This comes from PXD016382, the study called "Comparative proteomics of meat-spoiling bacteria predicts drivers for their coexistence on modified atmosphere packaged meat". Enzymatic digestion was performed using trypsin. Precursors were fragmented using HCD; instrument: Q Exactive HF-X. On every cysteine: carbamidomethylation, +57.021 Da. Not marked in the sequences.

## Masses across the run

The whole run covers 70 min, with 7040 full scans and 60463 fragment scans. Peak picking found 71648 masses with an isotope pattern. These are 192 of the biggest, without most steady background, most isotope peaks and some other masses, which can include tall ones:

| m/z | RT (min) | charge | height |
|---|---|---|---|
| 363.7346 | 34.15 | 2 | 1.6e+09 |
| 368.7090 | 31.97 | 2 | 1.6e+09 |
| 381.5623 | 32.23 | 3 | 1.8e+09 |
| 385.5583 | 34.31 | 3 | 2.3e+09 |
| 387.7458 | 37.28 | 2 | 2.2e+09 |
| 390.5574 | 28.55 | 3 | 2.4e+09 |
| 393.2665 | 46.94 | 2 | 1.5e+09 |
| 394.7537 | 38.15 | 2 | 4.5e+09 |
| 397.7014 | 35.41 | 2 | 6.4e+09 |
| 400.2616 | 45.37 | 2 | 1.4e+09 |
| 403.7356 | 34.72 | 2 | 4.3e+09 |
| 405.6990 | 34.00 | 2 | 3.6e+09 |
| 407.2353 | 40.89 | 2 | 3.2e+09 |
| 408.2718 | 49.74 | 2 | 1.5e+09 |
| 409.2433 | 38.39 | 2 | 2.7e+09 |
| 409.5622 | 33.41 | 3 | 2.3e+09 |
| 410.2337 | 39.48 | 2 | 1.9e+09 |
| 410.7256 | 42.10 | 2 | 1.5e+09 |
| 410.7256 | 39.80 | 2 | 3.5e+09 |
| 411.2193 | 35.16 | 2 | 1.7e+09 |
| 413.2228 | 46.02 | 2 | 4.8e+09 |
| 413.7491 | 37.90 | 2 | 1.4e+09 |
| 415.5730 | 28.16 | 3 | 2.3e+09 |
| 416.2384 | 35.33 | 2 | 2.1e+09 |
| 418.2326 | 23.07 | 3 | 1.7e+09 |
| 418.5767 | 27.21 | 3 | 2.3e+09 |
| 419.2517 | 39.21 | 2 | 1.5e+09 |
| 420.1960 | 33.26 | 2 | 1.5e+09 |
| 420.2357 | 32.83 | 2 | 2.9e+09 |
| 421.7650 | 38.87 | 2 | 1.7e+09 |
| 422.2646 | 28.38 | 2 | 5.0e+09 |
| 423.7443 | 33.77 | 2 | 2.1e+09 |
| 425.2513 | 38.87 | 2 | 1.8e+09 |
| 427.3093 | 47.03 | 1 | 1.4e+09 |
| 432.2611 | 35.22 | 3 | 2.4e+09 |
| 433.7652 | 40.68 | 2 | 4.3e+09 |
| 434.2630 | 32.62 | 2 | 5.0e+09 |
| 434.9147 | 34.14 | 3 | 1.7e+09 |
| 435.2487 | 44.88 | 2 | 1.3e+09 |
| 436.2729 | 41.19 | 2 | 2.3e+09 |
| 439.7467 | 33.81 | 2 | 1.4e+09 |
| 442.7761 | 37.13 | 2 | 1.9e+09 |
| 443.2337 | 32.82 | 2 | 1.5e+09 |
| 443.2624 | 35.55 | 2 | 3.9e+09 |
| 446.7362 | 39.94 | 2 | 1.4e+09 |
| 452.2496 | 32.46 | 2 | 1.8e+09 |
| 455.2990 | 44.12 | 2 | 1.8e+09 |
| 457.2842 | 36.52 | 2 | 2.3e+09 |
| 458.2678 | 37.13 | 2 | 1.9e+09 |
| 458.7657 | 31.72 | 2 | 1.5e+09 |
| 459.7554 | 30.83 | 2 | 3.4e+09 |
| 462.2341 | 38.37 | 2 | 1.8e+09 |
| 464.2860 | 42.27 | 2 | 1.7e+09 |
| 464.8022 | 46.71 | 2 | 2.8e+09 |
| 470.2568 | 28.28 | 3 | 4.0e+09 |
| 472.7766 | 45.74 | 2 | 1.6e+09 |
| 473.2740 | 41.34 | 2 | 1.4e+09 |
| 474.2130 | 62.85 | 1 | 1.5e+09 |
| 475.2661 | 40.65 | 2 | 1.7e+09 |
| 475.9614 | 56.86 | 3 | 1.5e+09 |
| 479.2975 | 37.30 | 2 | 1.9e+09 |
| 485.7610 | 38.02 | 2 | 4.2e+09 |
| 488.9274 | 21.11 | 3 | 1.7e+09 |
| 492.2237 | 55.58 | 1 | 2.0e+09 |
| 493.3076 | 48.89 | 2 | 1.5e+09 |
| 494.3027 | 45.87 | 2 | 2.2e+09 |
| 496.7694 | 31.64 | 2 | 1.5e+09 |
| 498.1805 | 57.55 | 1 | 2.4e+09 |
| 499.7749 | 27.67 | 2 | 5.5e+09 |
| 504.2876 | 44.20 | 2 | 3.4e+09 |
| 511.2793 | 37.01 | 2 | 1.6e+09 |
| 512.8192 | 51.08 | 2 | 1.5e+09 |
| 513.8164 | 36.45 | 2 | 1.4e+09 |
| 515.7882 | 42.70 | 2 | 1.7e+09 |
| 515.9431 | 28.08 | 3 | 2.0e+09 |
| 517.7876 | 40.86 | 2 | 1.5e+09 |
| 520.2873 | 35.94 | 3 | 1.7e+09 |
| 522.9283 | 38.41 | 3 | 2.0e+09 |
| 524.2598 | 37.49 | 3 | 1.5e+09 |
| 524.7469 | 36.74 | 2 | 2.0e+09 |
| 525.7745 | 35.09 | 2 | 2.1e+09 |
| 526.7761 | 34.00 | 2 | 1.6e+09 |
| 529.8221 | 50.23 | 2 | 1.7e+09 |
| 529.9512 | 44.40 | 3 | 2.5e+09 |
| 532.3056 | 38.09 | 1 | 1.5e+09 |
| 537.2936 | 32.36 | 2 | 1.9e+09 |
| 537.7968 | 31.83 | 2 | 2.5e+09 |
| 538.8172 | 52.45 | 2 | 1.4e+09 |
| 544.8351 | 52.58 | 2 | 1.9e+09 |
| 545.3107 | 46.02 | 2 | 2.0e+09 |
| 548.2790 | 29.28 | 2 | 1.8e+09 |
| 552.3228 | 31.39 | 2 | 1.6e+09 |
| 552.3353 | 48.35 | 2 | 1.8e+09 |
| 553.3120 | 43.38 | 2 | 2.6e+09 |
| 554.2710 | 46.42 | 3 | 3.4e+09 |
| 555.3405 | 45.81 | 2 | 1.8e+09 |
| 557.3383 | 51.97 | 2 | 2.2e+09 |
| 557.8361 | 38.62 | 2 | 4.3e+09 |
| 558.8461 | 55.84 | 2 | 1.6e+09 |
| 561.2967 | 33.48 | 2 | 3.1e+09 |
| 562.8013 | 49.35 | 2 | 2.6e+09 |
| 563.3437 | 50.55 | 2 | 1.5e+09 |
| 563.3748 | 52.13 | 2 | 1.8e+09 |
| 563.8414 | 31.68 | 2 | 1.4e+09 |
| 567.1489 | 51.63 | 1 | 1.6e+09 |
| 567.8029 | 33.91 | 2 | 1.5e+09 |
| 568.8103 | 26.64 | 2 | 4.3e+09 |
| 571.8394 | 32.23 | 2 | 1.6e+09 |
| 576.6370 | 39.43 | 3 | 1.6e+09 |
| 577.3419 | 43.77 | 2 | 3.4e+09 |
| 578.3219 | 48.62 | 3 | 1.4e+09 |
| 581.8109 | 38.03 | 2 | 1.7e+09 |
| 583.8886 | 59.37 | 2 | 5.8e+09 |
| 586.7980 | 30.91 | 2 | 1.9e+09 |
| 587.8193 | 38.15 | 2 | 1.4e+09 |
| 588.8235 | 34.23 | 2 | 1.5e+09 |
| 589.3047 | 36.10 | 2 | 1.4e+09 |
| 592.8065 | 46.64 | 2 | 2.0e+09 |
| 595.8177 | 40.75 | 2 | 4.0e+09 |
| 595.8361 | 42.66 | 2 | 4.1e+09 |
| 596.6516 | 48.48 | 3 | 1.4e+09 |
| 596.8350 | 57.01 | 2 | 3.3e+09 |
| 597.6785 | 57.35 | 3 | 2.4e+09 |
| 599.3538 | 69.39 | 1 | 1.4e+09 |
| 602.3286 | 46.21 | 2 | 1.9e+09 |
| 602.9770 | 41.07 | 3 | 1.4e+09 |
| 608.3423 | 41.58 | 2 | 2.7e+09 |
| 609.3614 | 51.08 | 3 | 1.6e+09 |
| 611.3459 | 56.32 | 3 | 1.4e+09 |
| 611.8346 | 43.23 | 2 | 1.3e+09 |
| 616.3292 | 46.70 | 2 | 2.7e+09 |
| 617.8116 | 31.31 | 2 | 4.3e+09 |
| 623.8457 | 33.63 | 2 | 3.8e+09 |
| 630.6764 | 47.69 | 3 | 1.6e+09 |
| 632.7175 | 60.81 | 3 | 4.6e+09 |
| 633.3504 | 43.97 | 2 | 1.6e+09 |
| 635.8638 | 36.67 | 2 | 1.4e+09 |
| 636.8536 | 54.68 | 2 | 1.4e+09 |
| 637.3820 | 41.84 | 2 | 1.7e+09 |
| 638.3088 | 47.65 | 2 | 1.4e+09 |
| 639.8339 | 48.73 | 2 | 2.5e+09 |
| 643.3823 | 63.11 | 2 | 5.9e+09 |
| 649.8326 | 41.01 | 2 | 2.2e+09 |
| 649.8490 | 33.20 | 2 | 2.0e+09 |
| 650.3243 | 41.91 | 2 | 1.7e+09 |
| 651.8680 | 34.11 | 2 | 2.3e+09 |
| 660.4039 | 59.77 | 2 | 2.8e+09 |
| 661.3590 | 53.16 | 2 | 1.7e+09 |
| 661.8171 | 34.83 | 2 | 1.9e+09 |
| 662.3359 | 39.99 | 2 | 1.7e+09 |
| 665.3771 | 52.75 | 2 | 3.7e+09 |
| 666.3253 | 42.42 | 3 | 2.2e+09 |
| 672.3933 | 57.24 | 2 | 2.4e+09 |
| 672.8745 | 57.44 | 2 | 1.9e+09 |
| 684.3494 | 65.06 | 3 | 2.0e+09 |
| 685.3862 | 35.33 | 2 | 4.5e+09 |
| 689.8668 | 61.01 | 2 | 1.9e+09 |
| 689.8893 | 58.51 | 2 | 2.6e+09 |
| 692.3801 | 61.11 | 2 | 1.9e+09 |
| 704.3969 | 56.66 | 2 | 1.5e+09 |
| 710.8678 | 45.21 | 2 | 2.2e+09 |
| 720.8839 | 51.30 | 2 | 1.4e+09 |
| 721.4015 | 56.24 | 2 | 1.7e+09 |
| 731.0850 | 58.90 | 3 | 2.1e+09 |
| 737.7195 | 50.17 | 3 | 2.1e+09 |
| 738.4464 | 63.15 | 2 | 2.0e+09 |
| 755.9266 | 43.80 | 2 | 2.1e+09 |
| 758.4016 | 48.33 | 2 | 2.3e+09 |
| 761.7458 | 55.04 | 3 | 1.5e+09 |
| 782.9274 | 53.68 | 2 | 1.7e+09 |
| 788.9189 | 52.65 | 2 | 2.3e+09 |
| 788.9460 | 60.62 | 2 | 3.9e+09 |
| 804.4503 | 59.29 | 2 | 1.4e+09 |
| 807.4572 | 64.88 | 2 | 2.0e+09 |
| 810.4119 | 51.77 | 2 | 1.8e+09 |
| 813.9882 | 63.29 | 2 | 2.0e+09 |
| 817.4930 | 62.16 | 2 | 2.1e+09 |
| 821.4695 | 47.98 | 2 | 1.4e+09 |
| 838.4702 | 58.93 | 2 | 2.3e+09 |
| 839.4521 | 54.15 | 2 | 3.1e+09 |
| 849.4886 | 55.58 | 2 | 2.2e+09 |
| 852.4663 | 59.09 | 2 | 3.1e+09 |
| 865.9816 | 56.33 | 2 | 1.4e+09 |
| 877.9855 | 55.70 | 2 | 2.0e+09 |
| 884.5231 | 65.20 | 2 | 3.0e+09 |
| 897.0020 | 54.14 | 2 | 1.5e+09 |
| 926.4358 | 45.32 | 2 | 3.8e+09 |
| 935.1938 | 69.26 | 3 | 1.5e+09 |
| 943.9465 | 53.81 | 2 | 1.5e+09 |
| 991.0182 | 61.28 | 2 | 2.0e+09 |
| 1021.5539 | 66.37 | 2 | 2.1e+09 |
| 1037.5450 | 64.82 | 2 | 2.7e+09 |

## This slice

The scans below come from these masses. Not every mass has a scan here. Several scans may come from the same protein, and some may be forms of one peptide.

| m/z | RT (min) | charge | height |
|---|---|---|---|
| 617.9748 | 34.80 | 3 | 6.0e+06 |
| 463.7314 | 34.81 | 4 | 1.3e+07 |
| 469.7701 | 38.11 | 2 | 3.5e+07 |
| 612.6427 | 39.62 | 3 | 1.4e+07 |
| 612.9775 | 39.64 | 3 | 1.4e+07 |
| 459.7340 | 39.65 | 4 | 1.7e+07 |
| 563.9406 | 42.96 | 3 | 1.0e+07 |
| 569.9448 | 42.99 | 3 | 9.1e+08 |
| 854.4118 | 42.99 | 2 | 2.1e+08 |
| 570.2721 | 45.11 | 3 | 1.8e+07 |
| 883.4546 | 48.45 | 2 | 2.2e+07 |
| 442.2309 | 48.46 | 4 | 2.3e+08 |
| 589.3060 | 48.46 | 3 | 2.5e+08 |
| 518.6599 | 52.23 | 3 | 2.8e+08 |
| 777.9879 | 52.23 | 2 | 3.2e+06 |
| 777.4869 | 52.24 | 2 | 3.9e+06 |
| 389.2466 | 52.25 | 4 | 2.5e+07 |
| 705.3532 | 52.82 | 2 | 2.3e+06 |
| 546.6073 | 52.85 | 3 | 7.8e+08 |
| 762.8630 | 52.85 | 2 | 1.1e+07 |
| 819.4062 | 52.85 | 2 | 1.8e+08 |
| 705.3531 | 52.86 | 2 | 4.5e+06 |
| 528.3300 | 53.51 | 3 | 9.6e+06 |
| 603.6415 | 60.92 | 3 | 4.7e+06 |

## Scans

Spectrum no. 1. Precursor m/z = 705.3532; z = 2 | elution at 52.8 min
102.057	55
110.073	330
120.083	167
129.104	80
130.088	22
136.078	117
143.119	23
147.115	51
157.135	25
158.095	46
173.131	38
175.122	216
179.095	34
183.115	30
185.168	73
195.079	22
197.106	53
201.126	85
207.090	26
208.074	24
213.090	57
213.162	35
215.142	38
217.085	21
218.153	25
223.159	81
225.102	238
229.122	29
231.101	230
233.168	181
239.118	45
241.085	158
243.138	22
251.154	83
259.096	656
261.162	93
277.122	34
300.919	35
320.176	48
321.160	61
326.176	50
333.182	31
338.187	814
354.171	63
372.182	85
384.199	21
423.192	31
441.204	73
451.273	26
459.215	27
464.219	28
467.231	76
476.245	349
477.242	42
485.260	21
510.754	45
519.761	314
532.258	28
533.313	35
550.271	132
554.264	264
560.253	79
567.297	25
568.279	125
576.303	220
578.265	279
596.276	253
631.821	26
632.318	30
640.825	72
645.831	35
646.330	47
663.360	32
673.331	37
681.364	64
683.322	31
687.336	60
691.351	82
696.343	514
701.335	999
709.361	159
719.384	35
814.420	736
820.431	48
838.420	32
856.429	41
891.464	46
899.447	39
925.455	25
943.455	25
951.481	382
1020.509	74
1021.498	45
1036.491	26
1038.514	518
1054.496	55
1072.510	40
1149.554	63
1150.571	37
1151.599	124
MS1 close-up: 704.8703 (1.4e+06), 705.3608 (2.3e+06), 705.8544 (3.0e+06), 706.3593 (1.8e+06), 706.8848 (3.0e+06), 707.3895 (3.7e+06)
Candidate sequences:
- EEISHIFSEYR (confidence 0.99)
Source protein: Formate acetyltransferase (pflB, A0A2X0QM41)
Peak annotations:
y1 175.122
y2 338.187
y3 467.231
y4 554.264
y5 701.335
y6 814.420
y7 951.481
y7^2 476.245
y8 1038.514
y8^2 519.761
y9 1151.599
y9^2 576.303
y10^2 640.825
b2 259.096
b3 372.182
b4 459.215
b5 596.276
b6 709.361
b7 856.429
b9 1072.510
y1-NH3 158.095
y2-H2O 320.176
y2-NH3 321.160
y5-H2O 683.322
y8-H2O 1020.509
y8-H2O^2 510.754
y9-H2O^2 567.297
y10-H2O^2 631.821
y10-NH3^2 632.318
b2-H2O 241.085
b3-H2O 354.171
b4-H2O 441.204
b5-H2O 578.265
b6-H2O 691.351
b7-H2O 838.420
b8-H2O 925.455
b9-H2O 1054.496
a1 102.057
a2 231.101
a5 568.279
a6 681.364
p-H2O^2 696.343
internal IS-CO 173.131
internal IS-H2O 183.115
internal SH-CO 197.106
internal IS 201.126
internal SH-H2O 207.090
internal EI-CO 215.142
internal SE 217.085
internal HI-CO 223.159
internal SH 225.102
internal IF-CO 233.168
internal EI 243.138
internal HI 251.154
internal IF 261.162
internal ISHI 451.273
internal IFSE 477.242
internal SHIF 485.260
imm. H 110.073
imm. F 120.083
imm. Y 136.078

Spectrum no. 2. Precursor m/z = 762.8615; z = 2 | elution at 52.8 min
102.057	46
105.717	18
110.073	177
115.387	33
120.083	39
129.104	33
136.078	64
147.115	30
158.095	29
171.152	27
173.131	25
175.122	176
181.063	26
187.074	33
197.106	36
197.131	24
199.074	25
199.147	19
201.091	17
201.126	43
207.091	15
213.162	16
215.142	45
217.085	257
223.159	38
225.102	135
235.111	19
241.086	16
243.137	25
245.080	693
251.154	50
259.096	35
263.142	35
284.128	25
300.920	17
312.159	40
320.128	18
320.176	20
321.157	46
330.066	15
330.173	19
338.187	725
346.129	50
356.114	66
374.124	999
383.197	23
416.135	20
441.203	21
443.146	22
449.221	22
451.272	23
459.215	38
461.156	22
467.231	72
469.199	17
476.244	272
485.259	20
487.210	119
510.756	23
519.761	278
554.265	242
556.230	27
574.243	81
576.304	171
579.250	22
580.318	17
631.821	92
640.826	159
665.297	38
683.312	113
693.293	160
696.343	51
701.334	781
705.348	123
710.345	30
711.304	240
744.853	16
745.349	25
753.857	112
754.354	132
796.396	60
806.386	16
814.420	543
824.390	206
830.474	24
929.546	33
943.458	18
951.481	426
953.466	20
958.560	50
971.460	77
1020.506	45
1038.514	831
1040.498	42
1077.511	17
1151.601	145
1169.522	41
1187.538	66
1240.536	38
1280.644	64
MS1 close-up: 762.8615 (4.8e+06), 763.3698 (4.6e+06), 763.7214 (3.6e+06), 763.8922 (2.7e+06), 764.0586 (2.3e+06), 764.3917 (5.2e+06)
Relative to scan 1, this peptide measures about 115.02 Da heavier. Recurring here: that scan's y6, y7, y7^2, y8, y8^2, y9, y9^2 and y10^2. Moved by the same mass: that scan's b3 to 487.210 (b4 here), b4 to 574.243 (b5 here), b5 to 711.304 (b6 here), b6 to 824.390 (b7 here), b7 to 971.460 (b8 here).
Candidate sequences:
- DEEISHIFSEYR (confidence 0.99)
Source protein: Formate acetyltransferase (pflB, A0A2X0QM41)
Peak annotations:
y1 175.122
y2 338.187
y3 467.231
y4 554.265
y5 701.334
y6 814.420
y7 951.481
y7^2 476.244
y8 1038.514
y8^2 519.761
y9 1151.601
y9^2 576.304
y10 1280.644
y10^2 640.826
y11^2 705.348
b2 245.080
b3 374.124
b4 487.210
b5 574.243
b6 711.304
b7 824.390
b8 971.460
b10 1187.538
y1-NH3 158.095
y2-H2O 320.176
y2-NH3 321.157
y3-H2O 449.221
y8-H2O 1020.506
y8-H2O^2 510.756
y10-H2O^2 631.821
y11-H2O^2 696.343
b3-H2O 356.114
b4-H2O 469.199
b5-H2O 556.230
b6-H2O 693.293
b7-H2O 806.386
b10-H2O 1169.522
a2 217.085
a3 346.129
a4 459.215
a6 683.312
a7 796.396
a8 943.458
p-H2O^2 753.857
p-NH3^2 754.354
internal IS-CO 173.131
internal SH-CO 197.106
internal IS 201.126
internal SH-H2O 207.091
internal EI-CO 215.142
internal HI-CO 223.159
internal SH 225.102
internal FS 235.111
internal EE-H2O 241.086
internal EI 243.137
internal HI 251.154
internal EE 259.096
internal EIS-H2O 312.159
internal EIS 330.173
internal ISHI 451.272
internal SHIF 485.259
imm. E 102.057
imm. H 110.073
imm. F 120.083
imm. Y 136.078

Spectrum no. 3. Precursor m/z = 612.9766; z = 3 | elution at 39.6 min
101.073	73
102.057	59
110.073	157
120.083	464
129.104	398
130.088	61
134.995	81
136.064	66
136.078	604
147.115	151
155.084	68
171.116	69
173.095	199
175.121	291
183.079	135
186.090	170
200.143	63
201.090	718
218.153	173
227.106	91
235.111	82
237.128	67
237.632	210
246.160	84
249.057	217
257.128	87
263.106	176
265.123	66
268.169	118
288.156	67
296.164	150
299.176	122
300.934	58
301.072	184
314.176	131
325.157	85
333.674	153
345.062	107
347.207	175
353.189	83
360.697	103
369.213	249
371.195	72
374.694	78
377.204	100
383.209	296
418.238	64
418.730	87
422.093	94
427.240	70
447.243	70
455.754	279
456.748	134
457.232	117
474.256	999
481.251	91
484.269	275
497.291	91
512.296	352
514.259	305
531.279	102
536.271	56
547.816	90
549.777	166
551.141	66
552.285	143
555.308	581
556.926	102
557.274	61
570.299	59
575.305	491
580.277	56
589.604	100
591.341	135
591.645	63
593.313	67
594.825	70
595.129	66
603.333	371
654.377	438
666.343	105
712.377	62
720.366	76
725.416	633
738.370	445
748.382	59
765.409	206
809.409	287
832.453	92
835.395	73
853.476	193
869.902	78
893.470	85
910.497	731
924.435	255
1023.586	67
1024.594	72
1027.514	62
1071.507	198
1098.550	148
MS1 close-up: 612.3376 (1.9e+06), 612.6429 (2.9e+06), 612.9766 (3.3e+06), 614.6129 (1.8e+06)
Candidate sequences:
- KTHNQGVFDAYTPAMR via the M+1 peak (confidence 0.99)
Source protein: Formate acetyltransferase (pflB, A0A2X0QM41)
Peak annotations:
y1 175.121
y3 377.204
y4 474.256
y4^2 237.632
y5 575.305
y5^2 288.156
y6 738.370
y7 809.409
y8 924.435
y9 1071.507
b6 666.343
b6^2 333.674
b7 765.409
b7^2 383.209
b8^2 456.748
b9 1027.514
b9^2 514.259
b10 1098.550
b10^2 549.777
y4-NH3 457.232
y6-H2O 720.366
b6-NH3^2 325.157
b7-NH3 748.382
b7-NH3^2 374.694
imm. Q 101.073
imm. H 110.073
imm. F 120.083
imm. Y 136.078

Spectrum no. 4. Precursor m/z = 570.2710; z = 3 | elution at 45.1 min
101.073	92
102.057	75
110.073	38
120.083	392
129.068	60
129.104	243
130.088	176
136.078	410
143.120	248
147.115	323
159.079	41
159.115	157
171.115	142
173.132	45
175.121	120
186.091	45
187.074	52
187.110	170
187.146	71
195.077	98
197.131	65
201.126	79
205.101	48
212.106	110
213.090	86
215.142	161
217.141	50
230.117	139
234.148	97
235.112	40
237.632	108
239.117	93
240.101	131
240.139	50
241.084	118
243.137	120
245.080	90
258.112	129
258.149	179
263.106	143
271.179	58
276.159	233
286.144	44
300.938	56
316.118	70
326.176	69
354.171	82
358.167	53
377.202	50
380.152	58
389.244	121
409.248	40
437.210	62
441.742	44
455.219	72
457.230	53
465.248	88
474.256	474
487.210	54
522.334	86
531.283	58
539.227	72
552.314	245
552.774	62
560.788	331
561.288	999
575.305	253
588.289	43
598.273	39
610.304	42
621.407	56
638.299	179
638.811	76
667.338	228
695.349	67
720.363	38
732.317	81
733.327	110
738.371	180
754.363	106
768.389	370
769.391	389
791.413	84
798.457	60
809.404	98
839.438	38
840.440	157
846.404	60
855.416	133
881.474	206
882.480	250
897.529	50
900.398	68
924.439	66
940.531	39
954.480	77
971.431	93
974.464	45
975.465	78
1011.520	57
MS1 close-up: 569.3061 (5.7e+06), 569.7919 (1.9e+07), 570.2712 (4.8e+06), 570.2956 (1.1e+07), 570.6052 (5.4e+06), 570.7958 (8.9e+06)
Candidate sequences:
- THN[Deamidated]QGVFDAYTPAMR (confidence 0.85)
- THNQ[Deamidated]GVFDAYTPAMR (confidence 0.10)
The fragments leave the site open.
Source protein: Formate acetyltransferase (pflB, A0A2X0QM41)
Peak annotations, taking the likeliest candidate:
y1 175.121
y3 377.202
y4 474.256
y4^2 237.632
y5 575.305
y6 738.371
y7 809.404
y8 924.439
b2 239.117
b5 539.227
b6 638.299
b8 900.398
b9 971.431
y4-NH3 457.230
y6-H2O 720.363
a6 610.304
imm. Q 101.073
imm. H 110.073
imm. F 120.083
imm. Y 136.078

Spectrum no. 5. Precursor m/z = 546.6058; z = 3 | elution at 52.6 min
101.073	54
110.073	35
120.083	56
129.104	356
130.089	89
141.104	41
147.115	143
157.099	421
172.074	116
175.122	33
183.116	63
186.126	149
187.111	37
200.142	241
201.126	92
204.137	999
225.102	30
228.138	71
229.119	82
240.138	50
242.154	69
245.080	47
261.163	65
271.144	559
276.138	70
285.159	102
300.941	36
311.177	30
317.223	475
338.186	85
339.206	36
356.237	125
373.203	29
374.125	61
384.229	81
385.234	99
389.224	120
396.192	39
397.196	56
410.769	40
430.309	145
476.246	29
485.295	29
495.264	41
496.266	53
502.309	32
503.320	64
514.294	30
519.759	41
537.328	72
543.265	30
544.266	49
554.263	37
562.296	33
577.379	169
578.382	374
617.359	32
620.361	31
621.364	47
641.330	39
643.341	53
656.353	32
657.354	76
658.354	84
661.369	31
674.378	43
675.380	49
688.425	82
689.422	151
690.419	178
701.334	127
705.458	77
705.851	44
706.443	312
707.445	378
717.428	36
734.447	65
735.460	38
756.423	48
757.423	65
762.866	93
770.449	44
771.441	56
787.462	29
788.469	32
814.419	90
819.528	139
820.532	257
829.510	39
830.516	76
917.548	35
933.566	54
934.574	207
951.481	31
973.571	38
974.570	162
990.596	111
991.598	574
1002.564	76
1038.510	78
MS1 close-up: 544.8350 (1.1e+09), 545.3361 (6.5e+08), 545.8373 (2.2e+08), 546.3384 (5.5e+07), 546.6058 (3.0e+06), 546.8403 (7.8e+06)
Compared with scan 2, the neutral mass is about 113.09 Da heavier. The two peak together, so the shorter may have broken off the longer in the ion source. Recurring here: scan 2's y2, y4, y5, y6, y7, y7^2, y8 and y8^2.
Candidate sequences:
- IDEEISHIFSEYR (confidence 0.90)
Source protein: Formate acetyltransferase (pflB, A0A2X0QM41)
Peak annotations:
y1 175.122
y2 338.186
y4 554.263
y5 701.334
y6 814.419
y7 951.481
y7^2 476.246
y8 1038.510
y8^2 519.759
y12^2 762.866
b2 229.119
a2 201.126
imm. H 110.073
imm. F 120.083

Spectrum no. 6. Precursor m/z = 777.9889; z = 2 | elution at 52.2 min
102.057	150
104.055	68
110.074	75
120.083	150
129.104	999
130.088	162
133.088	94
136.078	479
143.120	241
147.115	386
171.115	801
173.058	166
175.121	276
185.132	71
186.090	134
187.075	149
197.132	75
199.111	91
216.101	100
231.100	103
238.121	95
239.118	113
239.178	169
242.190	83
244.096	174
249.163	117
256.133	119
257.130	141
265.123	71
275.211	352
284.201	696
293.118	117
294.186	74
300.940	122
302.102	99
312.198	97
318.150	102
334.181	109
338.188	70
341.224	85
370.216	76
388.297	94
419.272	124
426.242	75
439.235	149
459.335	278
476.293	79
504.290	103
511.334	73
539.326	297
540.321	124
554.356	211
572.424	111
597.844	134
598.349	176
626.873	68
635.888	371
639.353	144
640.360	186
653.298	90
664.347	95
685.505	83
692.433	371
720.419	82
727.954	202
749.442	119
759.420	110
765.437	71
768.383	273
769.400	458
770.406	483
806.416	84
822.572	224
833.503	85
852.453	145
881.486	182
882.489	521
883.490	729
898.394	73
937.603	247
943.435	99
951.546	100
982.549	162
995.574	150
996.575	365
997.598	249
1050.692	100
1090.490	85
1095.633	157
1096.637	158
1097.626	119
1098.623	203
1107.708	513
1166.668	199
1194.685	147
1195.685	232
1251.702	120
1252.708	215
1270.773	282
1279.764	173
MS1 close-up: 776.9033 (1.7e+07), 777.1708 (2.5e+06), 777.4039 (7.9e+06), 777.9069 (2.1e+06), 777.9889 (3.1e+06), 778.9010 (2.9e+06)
Candidate sequences:
- VALYGIDHLIALKK via the M+1 peak (confidence 0.99)
Source protein: Formate acetyltransferase (pflB, A0A2X0QM41)
Peak annotations:
y1 147.115
y2 275.211
y3 388.297
y4 459.335
y5 572.424
y6 685.505
y7 822.572
y8 937.603
y9 1050.692
y10 1107.708
y10^2 554.356
y11 1270.773
y11^2 635.888
y12^2 692.433
y13^2 727.954
b2 171.115
b3 284.201
b5 504.290
b9 982.549
b10 1095.633
b11 1166.668
b12 1279.764
y1-H2O 129.104
y1-NH3 130.088
a2 143.120
a5 476.293
internal LYG 334.181
imm. H 110.074
imm. Y 136.078
b10 M+1 1096.637

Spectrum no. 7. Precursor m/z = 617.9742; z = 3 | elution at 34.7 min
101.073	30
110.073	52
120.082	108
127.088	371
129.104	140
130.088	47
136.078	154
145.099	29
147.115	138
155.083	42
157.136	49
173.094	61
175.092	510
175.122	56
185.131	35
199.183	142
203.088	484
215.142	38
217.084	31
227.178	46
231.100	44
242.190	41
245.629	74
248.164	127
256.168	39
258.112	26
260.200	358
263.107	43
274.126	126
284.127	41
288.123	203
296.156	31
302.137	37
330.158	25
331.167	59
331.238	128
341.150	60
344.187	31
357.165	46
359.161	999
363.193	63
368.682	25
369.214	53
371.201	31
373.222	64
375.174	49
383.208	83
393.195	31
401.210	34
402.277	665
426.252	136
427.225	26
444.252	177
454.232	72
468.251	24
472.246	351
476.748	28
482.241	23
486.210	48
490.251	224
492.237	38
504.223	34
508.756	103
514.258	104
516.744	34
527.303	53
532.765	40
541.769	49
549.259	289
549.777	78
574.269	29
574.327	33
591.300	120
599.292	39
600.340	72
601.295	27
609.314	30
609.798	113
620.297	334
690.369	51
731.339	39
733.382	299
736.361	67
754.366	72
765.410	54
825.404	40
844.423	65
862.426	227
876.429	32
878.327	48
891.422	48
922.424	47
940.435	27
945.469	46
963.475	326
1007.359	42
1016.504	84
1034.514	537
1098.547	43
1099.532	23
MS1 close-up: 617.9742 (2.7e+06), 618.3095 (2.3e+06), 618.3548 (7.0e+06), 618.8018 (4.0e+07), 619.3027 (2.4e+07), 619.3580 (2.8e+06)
Candidate sequences:
- KTHNQGVFDAYTPAM[Oxidation]R (confidence 0.90)
Source protein: Formate acetyltransferase (pflB, A0A2X0QM41)
Peak annotations:
y1 175.122
y3 393.195
y4 490.251
y4^2 245.629
y5 591.300
y6 754.366
y7 825.404
y8 940.435
b5 609.314
b7 765.410
b7^2 383.208
b9^2 514.258
b10 1098.547
b10^2 549.777
y4-CH4SO 426.252
y5-CH4SO 527.303
y5-NH3 574.269
y6-CH4SO 690.369
y6-H2O 736.361
y6-H2O^2 368.682
y8-CH4SO 876.429
y8-H2O 922.424
b5-H2O^2 296.156
imm. Q 101.073
imm. H 110.073
imm. F 120.082
imm. Y 136.078
Likely interfering peptide: AMATELAGEDTK, charge 2, m/z 618.80; its peaks: y1 147.115, b2 203.088, y2 248.164, b3 274.126, y3 363.193, b4 375.174, y4 492.237, y5 549.259, y6 620.297, y7 733.382, y8 862.426, y9 963.475, y10 1034.514

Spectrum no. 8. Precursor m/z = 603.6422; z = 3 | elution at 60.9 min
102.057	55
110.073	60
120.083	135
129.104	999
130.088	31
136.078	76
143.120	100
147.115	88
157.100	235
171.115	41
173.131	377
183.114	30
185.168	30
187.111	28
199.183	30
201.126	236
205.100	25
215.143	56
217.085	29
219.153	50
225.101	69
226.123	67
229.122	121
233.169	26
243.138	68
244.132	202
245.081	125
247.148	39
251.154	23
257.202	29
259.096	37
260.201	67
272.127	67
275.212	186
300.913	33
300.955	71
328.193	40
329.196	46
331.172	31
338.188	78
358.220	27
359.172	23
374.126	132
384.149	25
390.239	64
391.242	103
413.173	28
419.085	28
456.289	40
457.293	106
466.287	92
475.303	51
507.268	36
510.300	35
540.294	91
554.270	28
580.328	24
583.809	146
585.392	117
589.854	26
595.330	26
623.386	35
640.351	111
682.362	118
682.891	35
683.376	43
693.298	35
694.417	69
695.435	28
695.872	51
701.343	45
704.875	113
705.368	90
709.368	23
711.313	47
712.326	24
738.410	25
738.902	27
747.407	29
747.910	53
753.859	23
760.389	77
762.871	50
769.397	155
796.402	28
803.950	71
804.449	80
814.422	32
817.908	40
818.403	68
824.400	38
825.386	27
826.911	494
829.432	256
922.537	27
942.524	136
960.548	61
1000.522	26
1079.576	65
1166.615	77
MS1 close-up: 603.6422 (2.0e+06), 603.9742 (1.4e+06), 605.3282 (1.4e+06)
Candidate sequences:
- [Carbamyl]-IDEEISHIFSEYRK (confidence 0.85)
- anything else (confidence 0.15)
Source protein: Formate acetyltransferase (pflB, A0A2X0QM41)
Peak annotations:
y1 147.115
y3 466.287
y4 595.330
y5 682.362
y6 829.432
y7 942.524
y8 1079.576
y8^2 540.294
y9 1166.615
y9^2 583.809
y10^2 640.351
y11^2 704.875
y12^2 769.397
y13^2 826.911
b1 157.100
b2 272.127
b12^2 753.859
y1-NH3 130.088
y11-H2O^2 695.872
y12-H2O^2 760.389
y13-H2O^2 817.908
y13-NH3^2 818.403
b6-H2O 712.326
a1 129.104
a2 244.132
internal IS-CO 173.131
internal IS-H2O 183.114
internal IS 201.126
internal EI-CO 215.143
internal SE 217.085
internal SH 225.101
internal EI 243.138
internal DE 245.081
internal HI 251.154
internal EE 259.096
internal ISH 338.188
internal DEE 374.126
imm. E 102.057
imm. H 110.073
imm. F 120.083
imm. Y 136.078

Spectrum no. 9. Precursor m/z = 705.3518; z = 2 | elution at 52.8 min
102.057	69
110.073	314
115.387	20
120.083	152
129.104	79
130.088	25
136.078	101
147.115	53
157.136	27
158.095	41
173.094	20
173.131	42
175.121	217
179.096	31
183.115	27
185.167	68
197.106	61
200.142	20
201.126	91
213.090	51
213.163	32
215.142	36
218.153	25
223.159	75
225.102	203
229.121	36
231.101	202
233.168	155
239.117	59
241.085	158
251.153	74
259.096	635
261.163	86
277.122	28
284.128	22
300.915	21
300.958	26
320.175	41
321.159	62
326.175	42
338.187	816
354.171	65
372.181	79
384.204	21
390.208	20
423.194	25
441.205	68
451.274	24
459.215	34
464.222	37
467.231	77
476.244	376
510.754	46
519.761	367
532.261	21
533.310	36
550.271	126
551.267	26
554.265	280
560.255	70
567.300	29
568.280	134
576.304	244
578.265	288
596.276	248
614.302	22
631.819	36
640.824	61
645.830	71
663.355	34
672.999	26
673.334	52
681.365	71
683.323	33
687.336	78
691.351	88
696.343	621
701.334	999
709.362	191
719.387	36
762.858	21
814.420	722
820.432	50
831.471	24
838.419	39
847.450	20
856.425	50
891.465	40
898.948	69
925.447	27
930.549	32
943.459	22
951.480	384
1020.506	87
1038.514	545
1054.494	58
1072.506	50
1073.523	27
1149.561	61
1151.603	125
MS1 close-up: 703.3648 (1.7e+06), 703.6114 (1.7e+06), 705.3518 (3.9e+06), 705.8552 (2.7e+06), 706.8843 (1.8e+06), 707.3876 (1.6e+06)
Same precursor as scan 1 and at about the same time. Recurring here: that scan's y6, y7, y7^2, y8, y8^2, y9, y9^2 and y10^2.
Candidate sequences:
- EEISHIFSEYR (confidence 0.99)
Source protein: Formate acetyltransferase (pflB, A0A2X0QM41)
Peak annotations:
y1 175.121
y2 338.187
y3 467.231
y4 554.265
y5 701.334
y6 814.420
y7 951.480
y7^2 476.244
y8 1038.514
y8^2 519.761
y9 1151.603
y9^2 576.304
y10^2 640.824
b2 259.096
b3 372.181
b4 459.215
b5 596.276
b6 709.362
b7 856.425
b8 943.459
b9 1072.506
y1-NH3 158.095
y2-H2O 320.175
y2-NH3 321.159
y5-H2O 683.323
y8-H2O 1020.506
y8-H2O^2 510.754
y9-H2O^2 567.300
y10-H2O^2 631.819
b2-H2O 241.085
b3-H2O 354.171
b4-H2O 441.205
b5-H2O 578.265
b6-H2O 691.351
b7-H2O 838.419
b8-H2O 925.447
b9-H2O 1054.494
a1 102.057
a2 231.101
a5 568.280
a6 681.365
p-H2O^2 696.343
internal IS-CO 173.131
internal IS-H2O 183.115
internal SH-CO 197.106
internal IS 201.126
internal HI-CO 223.159
internal SH 225.102
internal IF-CO 233.168
internal HI 251.153
internal IF 261.163
internal ISHI 451.274
imm. H 110.073
imm. F 120.083
imm. Y 136.078

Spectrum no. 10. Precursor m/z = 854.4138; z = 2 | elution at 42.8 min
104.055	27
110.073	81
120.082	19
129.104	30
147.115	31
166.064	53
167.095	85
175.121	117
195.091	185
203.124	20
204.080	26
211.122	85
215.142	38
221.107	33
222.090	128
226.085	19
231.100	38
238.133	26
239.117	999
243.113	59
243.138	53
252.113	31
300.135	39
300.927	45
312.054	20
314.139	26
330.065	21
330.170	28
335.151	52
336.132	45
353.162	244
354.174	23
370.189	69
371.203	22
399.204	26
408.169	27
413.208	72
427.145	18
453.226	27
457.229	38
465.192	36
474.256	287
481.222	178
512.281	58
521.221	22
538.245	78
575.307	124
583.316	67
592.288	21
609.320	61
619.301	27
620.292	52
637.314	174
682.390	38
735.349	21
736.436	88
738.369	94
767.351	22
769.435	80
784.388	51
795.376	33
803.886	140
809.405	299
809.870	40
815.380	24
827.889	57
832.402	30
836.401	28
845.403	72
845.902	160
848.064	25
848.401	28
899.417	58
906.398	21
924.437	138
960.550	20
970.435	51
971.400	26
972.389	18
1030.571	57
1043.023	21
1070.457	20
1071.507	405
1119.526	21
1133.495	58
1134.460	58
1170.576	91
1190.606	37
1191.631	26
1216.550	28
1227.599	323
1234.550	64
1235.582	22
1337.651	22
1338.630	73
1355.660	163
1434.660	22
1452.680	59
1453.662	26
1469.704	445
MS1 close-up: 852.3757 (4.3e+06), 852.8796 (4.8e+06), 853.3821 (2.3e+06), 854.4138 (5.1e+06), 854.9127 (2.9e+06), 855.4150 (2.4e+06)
Against scan 4, the neutral mass is about 0.98 Da lighter. The peaks in common include scan 4's b2, y1, y4, y5, y6, y7 and y8. Shifted by that mass: that scan's b5 to 538.245, b6 to 637.314, b8 to 899.417.
Candidate sequences:
- THNQGVFDAYTPAMR (confidence 0.99)
Source protein: Formate acetyltransferase (pflB, A0A2X0QM41)
Peak annotations:
y1 175.121
y4 474.256
y5 575.307
y6 738.369
y7 809.405
y8 924.437
y9 1071.507
y10 1170.576
y11 1227.599
y12 1355.660
y13 1469.704
y13^2 735.349
y14^2 803.886
b2 239.117
b3 353.162
b4 481.222
b5 538.245
b6 637.314
b7 784.388
b8 899.417
b14^2 767.351
y4-NH3 457.229
y12-H2O 1337.651
y12-NH3 1338.630
y13-NH3 1452.680
y14-NH3^2 795.376
b2-H2O 221.107
b3-H2O 335.151
b3-NH3 336.132
b5-NH3 521.221
b6-H2O 619.301
b6-NH3 620.292
b11-H2O 1216.550
a2 211.122
a4 453.226
a6 609.320
p-H2O^2 845.403
p-NH3^2 845.902
internal NQ 243.113
internal HN 252.113
internal NQG 300.135
internal NQGV 399.204
imm. M 104.055
imm. H 110.073
imm. F 120.082

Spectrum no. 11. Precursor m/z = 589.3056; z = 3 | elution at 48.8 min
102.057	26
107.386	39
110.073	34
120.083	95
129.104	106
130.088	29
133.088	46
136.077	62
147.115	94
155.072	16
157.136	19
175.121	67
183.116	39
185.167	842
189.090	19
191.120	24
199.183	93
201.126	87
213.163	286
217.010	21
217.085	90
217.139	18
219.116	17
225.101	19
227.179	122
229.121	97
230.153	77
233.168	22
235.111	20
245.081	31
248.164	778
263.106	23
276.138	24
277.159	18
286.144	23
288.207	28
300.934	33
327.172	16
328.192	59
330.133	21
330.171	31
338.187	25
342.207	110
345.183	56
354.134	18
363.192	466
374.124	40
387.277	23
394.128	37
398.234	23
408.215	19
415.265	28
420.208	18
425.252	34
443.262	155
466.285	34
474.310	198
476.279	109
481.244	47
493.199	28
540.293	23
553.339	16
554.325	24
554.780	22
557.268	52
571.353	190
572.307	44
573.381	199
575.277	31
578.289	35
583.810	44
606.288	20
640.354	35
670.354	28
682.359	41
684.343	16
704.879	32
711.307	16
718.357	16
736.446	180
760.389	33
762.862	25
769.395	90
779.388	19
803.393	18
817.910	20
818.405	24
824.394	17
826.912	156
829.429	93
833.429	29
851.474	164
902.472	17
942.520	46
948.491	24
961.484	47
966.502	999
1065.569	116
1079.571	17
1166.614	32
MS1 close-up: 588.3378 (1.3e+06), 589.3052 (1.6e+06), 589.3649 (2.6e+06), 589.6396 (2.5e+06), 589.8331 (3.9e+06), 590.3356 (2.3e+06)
Compared with scan 8, the neutral mass is about 43.01 Da lighter. Shared peaks include that scan's y8, y8^2, y9, y9^2, y10^2, y11^2, y12^2 and y13^2. Moved by the same mass: that scan's b2 to 229.121.
Candidate sequences:
- IDEEISHIFSEYRK (confidence 0.99)
Source protein: Formate acetyltransferase (pflB, A0A2X0QM41)
Peak annotations:
y1 147.115
y3 466.285
y5 682.359
y6 829.429
y7 942.520
y8 1079.571
y8^2 540.293
y9 1166.614
y9^2 583.810
y10^2 640.354
y11^2 704.879
y12^2 769.395
y13^2 826.912
b2 229.121
b7 824.394
y1-H2O 129.104
y1-NH3 130.088
y12-H2O^2 760.389
y13-H2O^2 817.910
y13-NH3^2 818.405
a2 201.126
a3 330.171
imm. E 102.057
imm. H 110.073
imm. F 120.083
imm. Y 136.077
Likely interfering peptide: LVDDYVSVIR, charge 2, m/z 589.83; its peaks: y1 175.121, b2 213.163, y2 288.207, b3 328.192, y3 387.277, y4 474.310, y5 573.381, b5 606.288, y6 736.446, y7 851.474, y8 966.502, y9 1065.569

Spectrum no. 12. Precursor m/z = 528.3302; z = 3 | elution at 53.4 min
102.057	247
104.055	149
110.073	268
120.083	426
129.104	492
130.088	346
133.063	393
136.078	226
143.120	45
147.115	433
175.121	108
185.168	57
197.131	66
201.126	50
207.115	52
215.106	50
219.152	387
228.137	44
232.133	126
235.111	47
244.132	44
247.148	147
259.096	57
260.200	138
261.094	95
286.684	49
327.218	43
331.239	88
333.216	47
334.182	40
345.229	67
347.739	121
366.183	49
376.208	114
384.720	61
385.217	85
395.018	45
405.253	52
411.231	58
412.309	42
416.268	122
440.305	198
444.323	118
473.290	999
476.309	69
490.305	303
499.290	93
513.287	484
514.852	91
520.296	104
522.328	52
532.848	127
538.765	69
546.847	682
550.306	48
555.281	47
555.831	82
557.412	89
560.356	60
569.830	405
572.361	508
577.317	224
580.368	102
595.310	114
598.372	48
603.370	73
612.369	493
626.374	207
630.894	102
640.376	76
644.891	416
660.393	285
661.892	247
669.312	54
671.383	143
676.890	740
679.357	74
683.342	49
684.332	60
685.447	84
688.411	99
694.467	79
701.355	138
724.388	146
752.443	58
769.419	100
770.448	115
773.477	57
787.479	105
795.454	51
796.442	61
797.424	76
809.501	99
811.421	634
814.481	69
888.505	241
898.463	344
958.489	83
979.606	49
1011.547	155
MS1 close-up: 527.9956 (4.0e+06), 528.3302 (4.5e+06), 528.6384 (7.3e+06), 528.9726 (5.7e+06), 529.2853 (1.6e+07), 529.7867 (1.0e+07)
Candidate sequences:
- RVALYGIDHLIALK via the M+1 peak (confidence 0.99)
Source protein: Formate acetyltransferase (pflB, A0A2X0QM41)
Peak annotations:
y1 147.115
y2 260.200
y3 331.239
y4 444.323
y5 557.412
y6 694.467
y6^2 347.739
y7 809.501
y7^2 405.253
y9 979.606
y9^2 490.305
b3 327.218
b4 440.305
b5 603.370
b6 660.393
b7 773.477
b8 888.505
b9^2 513.287
b10^2 569.830
b11^2 626.374
b12^2 661.892
y1-H2O 129.104
y1-NH3 130.088
b2-NH3^2 120.083
a4 412.309
internal LYG 334.182
internal IDH 366.183
imm. H 110.073
imm. Y 136.078

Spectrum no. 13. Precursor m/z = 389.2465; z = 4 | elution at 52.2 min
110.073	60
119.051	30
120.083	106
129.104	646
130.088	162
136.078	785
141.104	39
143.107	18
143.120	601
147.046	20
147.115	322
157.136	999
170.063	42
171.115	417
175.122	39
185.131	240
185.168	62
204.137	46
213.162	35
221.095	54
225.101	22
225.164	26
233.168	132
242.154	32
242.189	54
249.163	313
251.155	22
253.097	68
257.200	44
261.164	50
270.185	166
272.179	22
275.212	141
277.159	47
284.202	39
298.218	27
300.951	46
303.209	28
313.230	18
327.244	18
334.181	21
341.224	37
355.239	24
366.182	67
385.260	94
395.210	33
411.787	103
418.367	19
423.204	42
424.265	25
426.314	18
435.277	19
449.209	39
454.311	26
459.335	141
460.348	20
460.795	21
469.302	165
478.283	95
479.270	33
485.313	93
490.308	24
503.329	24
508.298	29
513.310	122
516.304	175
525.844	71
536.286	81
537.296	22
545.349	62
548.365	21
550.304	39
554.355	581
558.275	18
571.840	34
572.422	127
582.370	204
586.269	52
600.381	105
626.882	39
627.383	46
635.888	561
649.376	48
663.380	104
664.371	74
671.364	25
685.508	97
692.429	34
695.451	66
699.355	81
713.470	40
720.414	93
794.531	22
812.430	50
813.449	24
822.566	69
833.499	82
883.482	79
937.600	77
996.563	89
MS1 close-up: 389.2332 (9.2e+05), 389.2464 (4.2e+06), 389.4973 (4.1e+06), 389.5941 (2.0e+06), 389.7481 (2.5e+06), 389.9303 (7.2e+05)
Candidate sequences:
- VALYGIDHLIALKK (confidence 0.99)
Source protein: Formate acetyltransferase (pflB, A0A2X0QM41)
Peak annotations:
y1 147.115
y2 275.212
y4 459.335
y5 572.422
y6 685.508
y7 822.566
y7^2 411.787
y8 937.600
y8^2 469.302
y9^2 525.844
y10^2 554.355
y11^2 635.888
y11^3 424.265
y12^2 692.429
b2 171.115
b3 284.202
y1-H2O 129.104
y1-NH3 130.088
y2-H2O 257.200
y10-H2O^2 545.349
y11-H2O^2 626.882
a2 143.120
internal AL-CO 157.136
internal AL 185.131
internal YG 221.095
internal DH-CO 225.101
internal LK 242.189
internal LY-CO 249.163
internal HL 251.155
internal DH 253.097
internal LY 277.159
internal LIA 298.218
internal ALK 313.230
internal LYG 334.181
internal IDH 366.182
internal GIDH 423.204
internal IALK 426.314
internal HLIA 435.277
internal YGID 449.209
internal IDHL 479.270
imm. H 110.073
imm. Y 136.078
y11-H2O^2 M+1 627.383

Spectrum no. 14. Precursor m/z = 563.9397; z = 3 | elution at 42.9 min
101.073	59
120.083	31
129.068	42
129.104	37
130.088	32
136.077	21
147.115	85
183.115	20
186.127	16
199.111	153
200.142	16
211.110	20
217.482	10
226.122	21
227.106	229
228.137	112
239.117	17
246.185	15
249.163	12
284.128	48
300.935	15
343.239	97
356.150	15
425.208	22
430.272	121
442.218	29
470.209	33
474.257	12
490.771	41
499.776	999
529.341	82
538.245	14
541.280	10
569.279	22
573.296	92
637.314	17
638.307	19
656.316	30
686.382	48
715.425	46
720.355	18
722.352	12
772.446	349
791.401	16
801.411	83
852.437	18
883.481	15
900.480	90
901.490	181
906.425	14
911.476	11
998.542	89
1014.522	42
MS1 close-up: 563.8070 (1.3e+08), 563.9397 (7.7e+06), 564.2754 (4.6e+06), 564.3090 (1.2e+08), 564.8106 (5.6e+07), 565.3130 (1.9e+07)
Candidate sequences:
- THNQGVFDAYT[Dehydrated]PAMR (confidence 0.35)
- anything else (confidence 0.65)
Source protein: Formate acetyltransferase (pflB, A0A2X0QM41), if the peptide is right
Peak annotations:
y4 474.257
y6 720.355
y7 791.401
y8 906.425
b2 239.117
b5 538.245
b6 637.314
imm. Q 101.073
imm. F 120.083
imm. Y 136.077

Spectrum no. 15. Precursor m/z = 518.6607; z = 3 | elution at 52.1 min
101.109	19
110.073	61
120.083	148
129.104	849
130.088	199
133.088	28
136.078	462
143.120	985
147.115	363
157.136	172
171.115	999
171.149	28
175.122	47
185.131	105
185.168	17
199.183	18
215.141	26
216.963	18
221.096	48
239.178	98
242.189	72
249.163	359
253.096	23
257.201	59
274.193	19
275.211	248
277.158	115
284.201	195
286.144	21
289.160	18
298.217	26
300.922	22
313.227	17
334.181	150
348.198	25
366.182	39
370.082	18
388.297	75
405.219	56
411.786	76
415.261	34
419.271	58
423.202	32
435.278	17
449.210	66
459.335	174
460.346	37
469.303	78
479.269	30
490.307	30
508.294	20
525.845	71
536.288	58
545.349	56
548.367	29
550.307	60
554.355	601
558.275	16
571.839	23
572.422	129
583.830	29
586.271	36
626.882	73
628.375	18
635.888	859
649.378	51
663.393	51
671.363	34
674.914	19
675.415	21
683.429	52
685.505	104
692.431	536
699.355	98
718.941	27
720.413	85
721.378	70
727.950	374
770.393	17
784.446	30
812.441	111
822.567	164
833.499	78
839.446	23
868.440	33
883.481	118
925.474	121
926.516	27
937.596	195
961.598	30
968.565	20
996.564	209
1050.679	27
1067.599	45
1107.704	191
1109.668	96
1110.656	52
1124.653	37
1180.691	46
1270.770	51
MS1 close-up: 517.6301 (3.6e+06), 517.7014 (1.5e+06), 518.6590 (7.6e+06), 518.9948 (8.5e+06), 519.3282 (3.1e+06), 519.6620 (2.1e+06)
Same neutral mass as scan 13, in a different charge state and at about the same time. The peaks in common include that scan's y7, y7^2, y8, y8^2, y9^2, y10^2, y11^2 and y12^2.
Candidate sequences:
- VALYGIDHLIALKK (confidence 0.99)
Source protein: Formate acetyltransferase (pflB, A0A2X0QM41)
Peak annotations:
y1 147.115
y2 275.211
y3 388.297
y4 459.335
y5 572.422
y6 685.505
y7 822.567
y7^2 411.786
y8 937.596
y8^2 469.303
y9 1050.679
y9^2 525.845
y10 1107.704
y10^2 554.355
y11 1270.770
y11^2 635.888
y12^2 692.431
y13^2 727.950
b2 171.115
b3 284.201
y1-H2O 129.104
y1-NH3 130.088
y2-H2O 257.201
y10-H2O^2 545.349
y11-H2O^2 626.882
y12-H2O^2 683.429
y13-H2O^2 718.941
a2 143.120
internal AL-CO 157.136
internal AL 185.131
internal YG 221.096
internal LK 242.189
internal LY-CO 249.163
internal DH 253.096
internal LY 277.158
internal GID 286.144
internal LIA 298.217
internal ALK 313.227
internal LYG 334.181
internal ALY 348.198
internal IDH 366.182
internal ALYG 405.219
internal GIDH 423.202
internal HLIA 435.278
internal YGID 449.210
internal IDHL 479.269
imm. K 101.109
imm. H 110.073
imm. Y 136.078

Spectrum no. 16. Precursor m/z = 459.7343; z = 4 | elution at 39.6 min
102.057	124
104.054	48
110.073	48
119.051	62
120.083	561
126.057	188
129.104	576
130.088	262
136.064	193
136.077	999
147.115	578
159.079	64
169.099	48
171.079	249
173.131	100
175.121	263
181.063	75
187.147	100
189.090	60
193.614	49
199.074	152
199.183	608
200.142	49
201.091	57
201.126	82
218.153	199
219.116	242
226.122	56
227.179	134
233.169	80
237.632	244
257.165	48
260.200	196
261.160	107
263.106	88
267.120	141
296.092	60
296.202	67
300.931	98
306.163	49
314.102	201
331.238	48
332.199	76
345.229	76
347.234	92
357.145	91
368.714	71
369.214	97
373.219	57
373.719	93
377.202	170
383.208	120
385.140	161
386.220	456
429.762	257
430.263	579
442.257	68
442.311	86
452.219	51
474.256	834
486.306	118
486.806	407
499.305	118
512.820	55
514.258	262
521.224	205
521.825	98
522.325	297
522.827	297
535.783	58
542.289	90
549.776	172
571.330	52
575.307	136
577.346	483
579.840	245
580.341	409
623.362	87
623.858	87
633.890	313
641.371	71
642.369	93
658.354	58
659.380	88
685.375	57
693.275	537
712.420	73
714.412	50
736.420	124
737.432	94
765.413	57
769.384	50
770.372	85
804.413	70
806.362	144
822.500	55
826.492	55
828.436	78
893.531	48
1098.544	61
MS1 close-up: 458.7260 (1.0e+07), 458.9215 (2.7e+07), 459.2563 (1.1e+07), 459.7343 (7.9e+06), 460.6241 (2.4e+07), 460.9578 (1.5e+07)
Relative to scan 7, this peptide measures about 15.99 Da lighter. The peaks in common include that scan's b7, b7^2, b9^2, b10, b10^2 and y1. Moved by the same mass, divided by the ion's charge: that scan's y3 to 377.202, y4 to 474.256, y4^2 to 237.632, y5 to 575.307.
Candidate sequences:
- KTHNQGVFDAYTPAMR (confidence 0.99)
Source protein: Formate acetyltransferase (pflB, A0A2X0QM41)
Peak annotations:
y1 175.121
y2 306.163
y3 377.202
y4 474.256
y4^2 237.632
y5 575.307
b7 765.413
b7^2 383.208
b9^2 514.258
b10 1098.544
b10^2 549.776
imm. M 104.054
imm. H 110.073
imm. F 120.083
imm. Y 136.077

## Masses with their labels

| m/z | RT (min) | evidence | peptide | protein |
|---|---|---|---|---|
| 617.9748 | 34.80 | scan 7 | KTHNQGVFDAYTPAM[Oxidation]R | pflB |
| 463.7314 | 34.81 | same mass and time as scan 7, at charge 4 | KTHNQGVFDAYTPAM[Oxidation]R | pflB |
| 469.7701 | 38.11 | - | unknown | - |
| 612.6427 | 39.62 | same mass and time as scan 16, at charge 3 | KTHNQGVFDAYTPAMR | pflB |
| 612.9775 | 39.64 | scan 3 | KTHNQGVFDAYTPAMR via the M+1 peak | pflB |
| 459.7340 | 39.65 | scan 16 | KTHNQGVFDAYTPAMR | pflB |
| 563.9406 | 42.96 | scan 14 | THNQGVFDAYT[Dehydrated]PAMR (only a guess) | pflB, if the peptide is right |
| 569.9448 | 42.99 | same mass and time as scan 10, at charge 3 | THNQGVFDAYTPAMR | pflB |
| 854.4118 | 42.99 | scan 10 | THNQGVFDAYTPAMR | pflB |
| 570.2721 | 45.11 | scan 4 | THN[Deamidated]QGVFDAYTPAMR (site uncertain) | pflB |
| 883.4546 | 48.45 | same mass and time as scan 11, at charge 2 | IDEEISHIFSEYRK | pflB |
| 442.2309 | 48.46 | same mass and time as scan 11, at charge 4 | IDEEISHIFSEYRK | pflB |
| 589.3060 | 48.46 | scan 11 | IDEEISHIFSEYRK | pflB |
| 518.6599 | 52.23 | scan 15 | VALYGIDHLIALKK | pflB |
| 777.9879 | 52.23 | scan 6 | VALYGIDHLIALKK via the M+1 peak | pflB |
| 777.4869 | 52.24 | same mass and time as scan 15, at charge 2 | VALYGIDHLIALKK | pflB |
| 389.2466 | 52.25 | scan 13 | VALYGIDHLIALKK | pflB |
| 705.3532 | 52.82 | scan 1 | EEISHIFSEYR | pflB |
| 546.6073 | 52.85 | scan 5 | IDEEISHIFSEYR | pflB |
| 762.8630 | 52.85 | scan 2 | DEEISHIFSEYR | pflB |
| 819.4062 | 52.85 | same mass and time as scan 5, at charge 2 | IDEEISHIFSEYR | pflB |
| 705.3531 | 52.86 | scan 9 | EEISHIFSEYR | pflB |
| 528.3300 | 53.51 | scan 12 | RVALYGIDHLIALK via the M+1 peak | pflB |
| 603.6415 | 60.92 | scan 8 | [Carbamyl]-IDEEISHIFSEYRK | pflB |

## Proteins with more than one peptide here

- Scans 1, 2, 3, 4, 5, 6, 7, 8, 9, 10, 11, 12, 13, 15 and 16: 8 peptides of Formate acetyltransferase (pflB, A0A2X0QM41). These scans cover residues 135-163 and 189-203 of its 755 residues. Scan 14 may belong here too.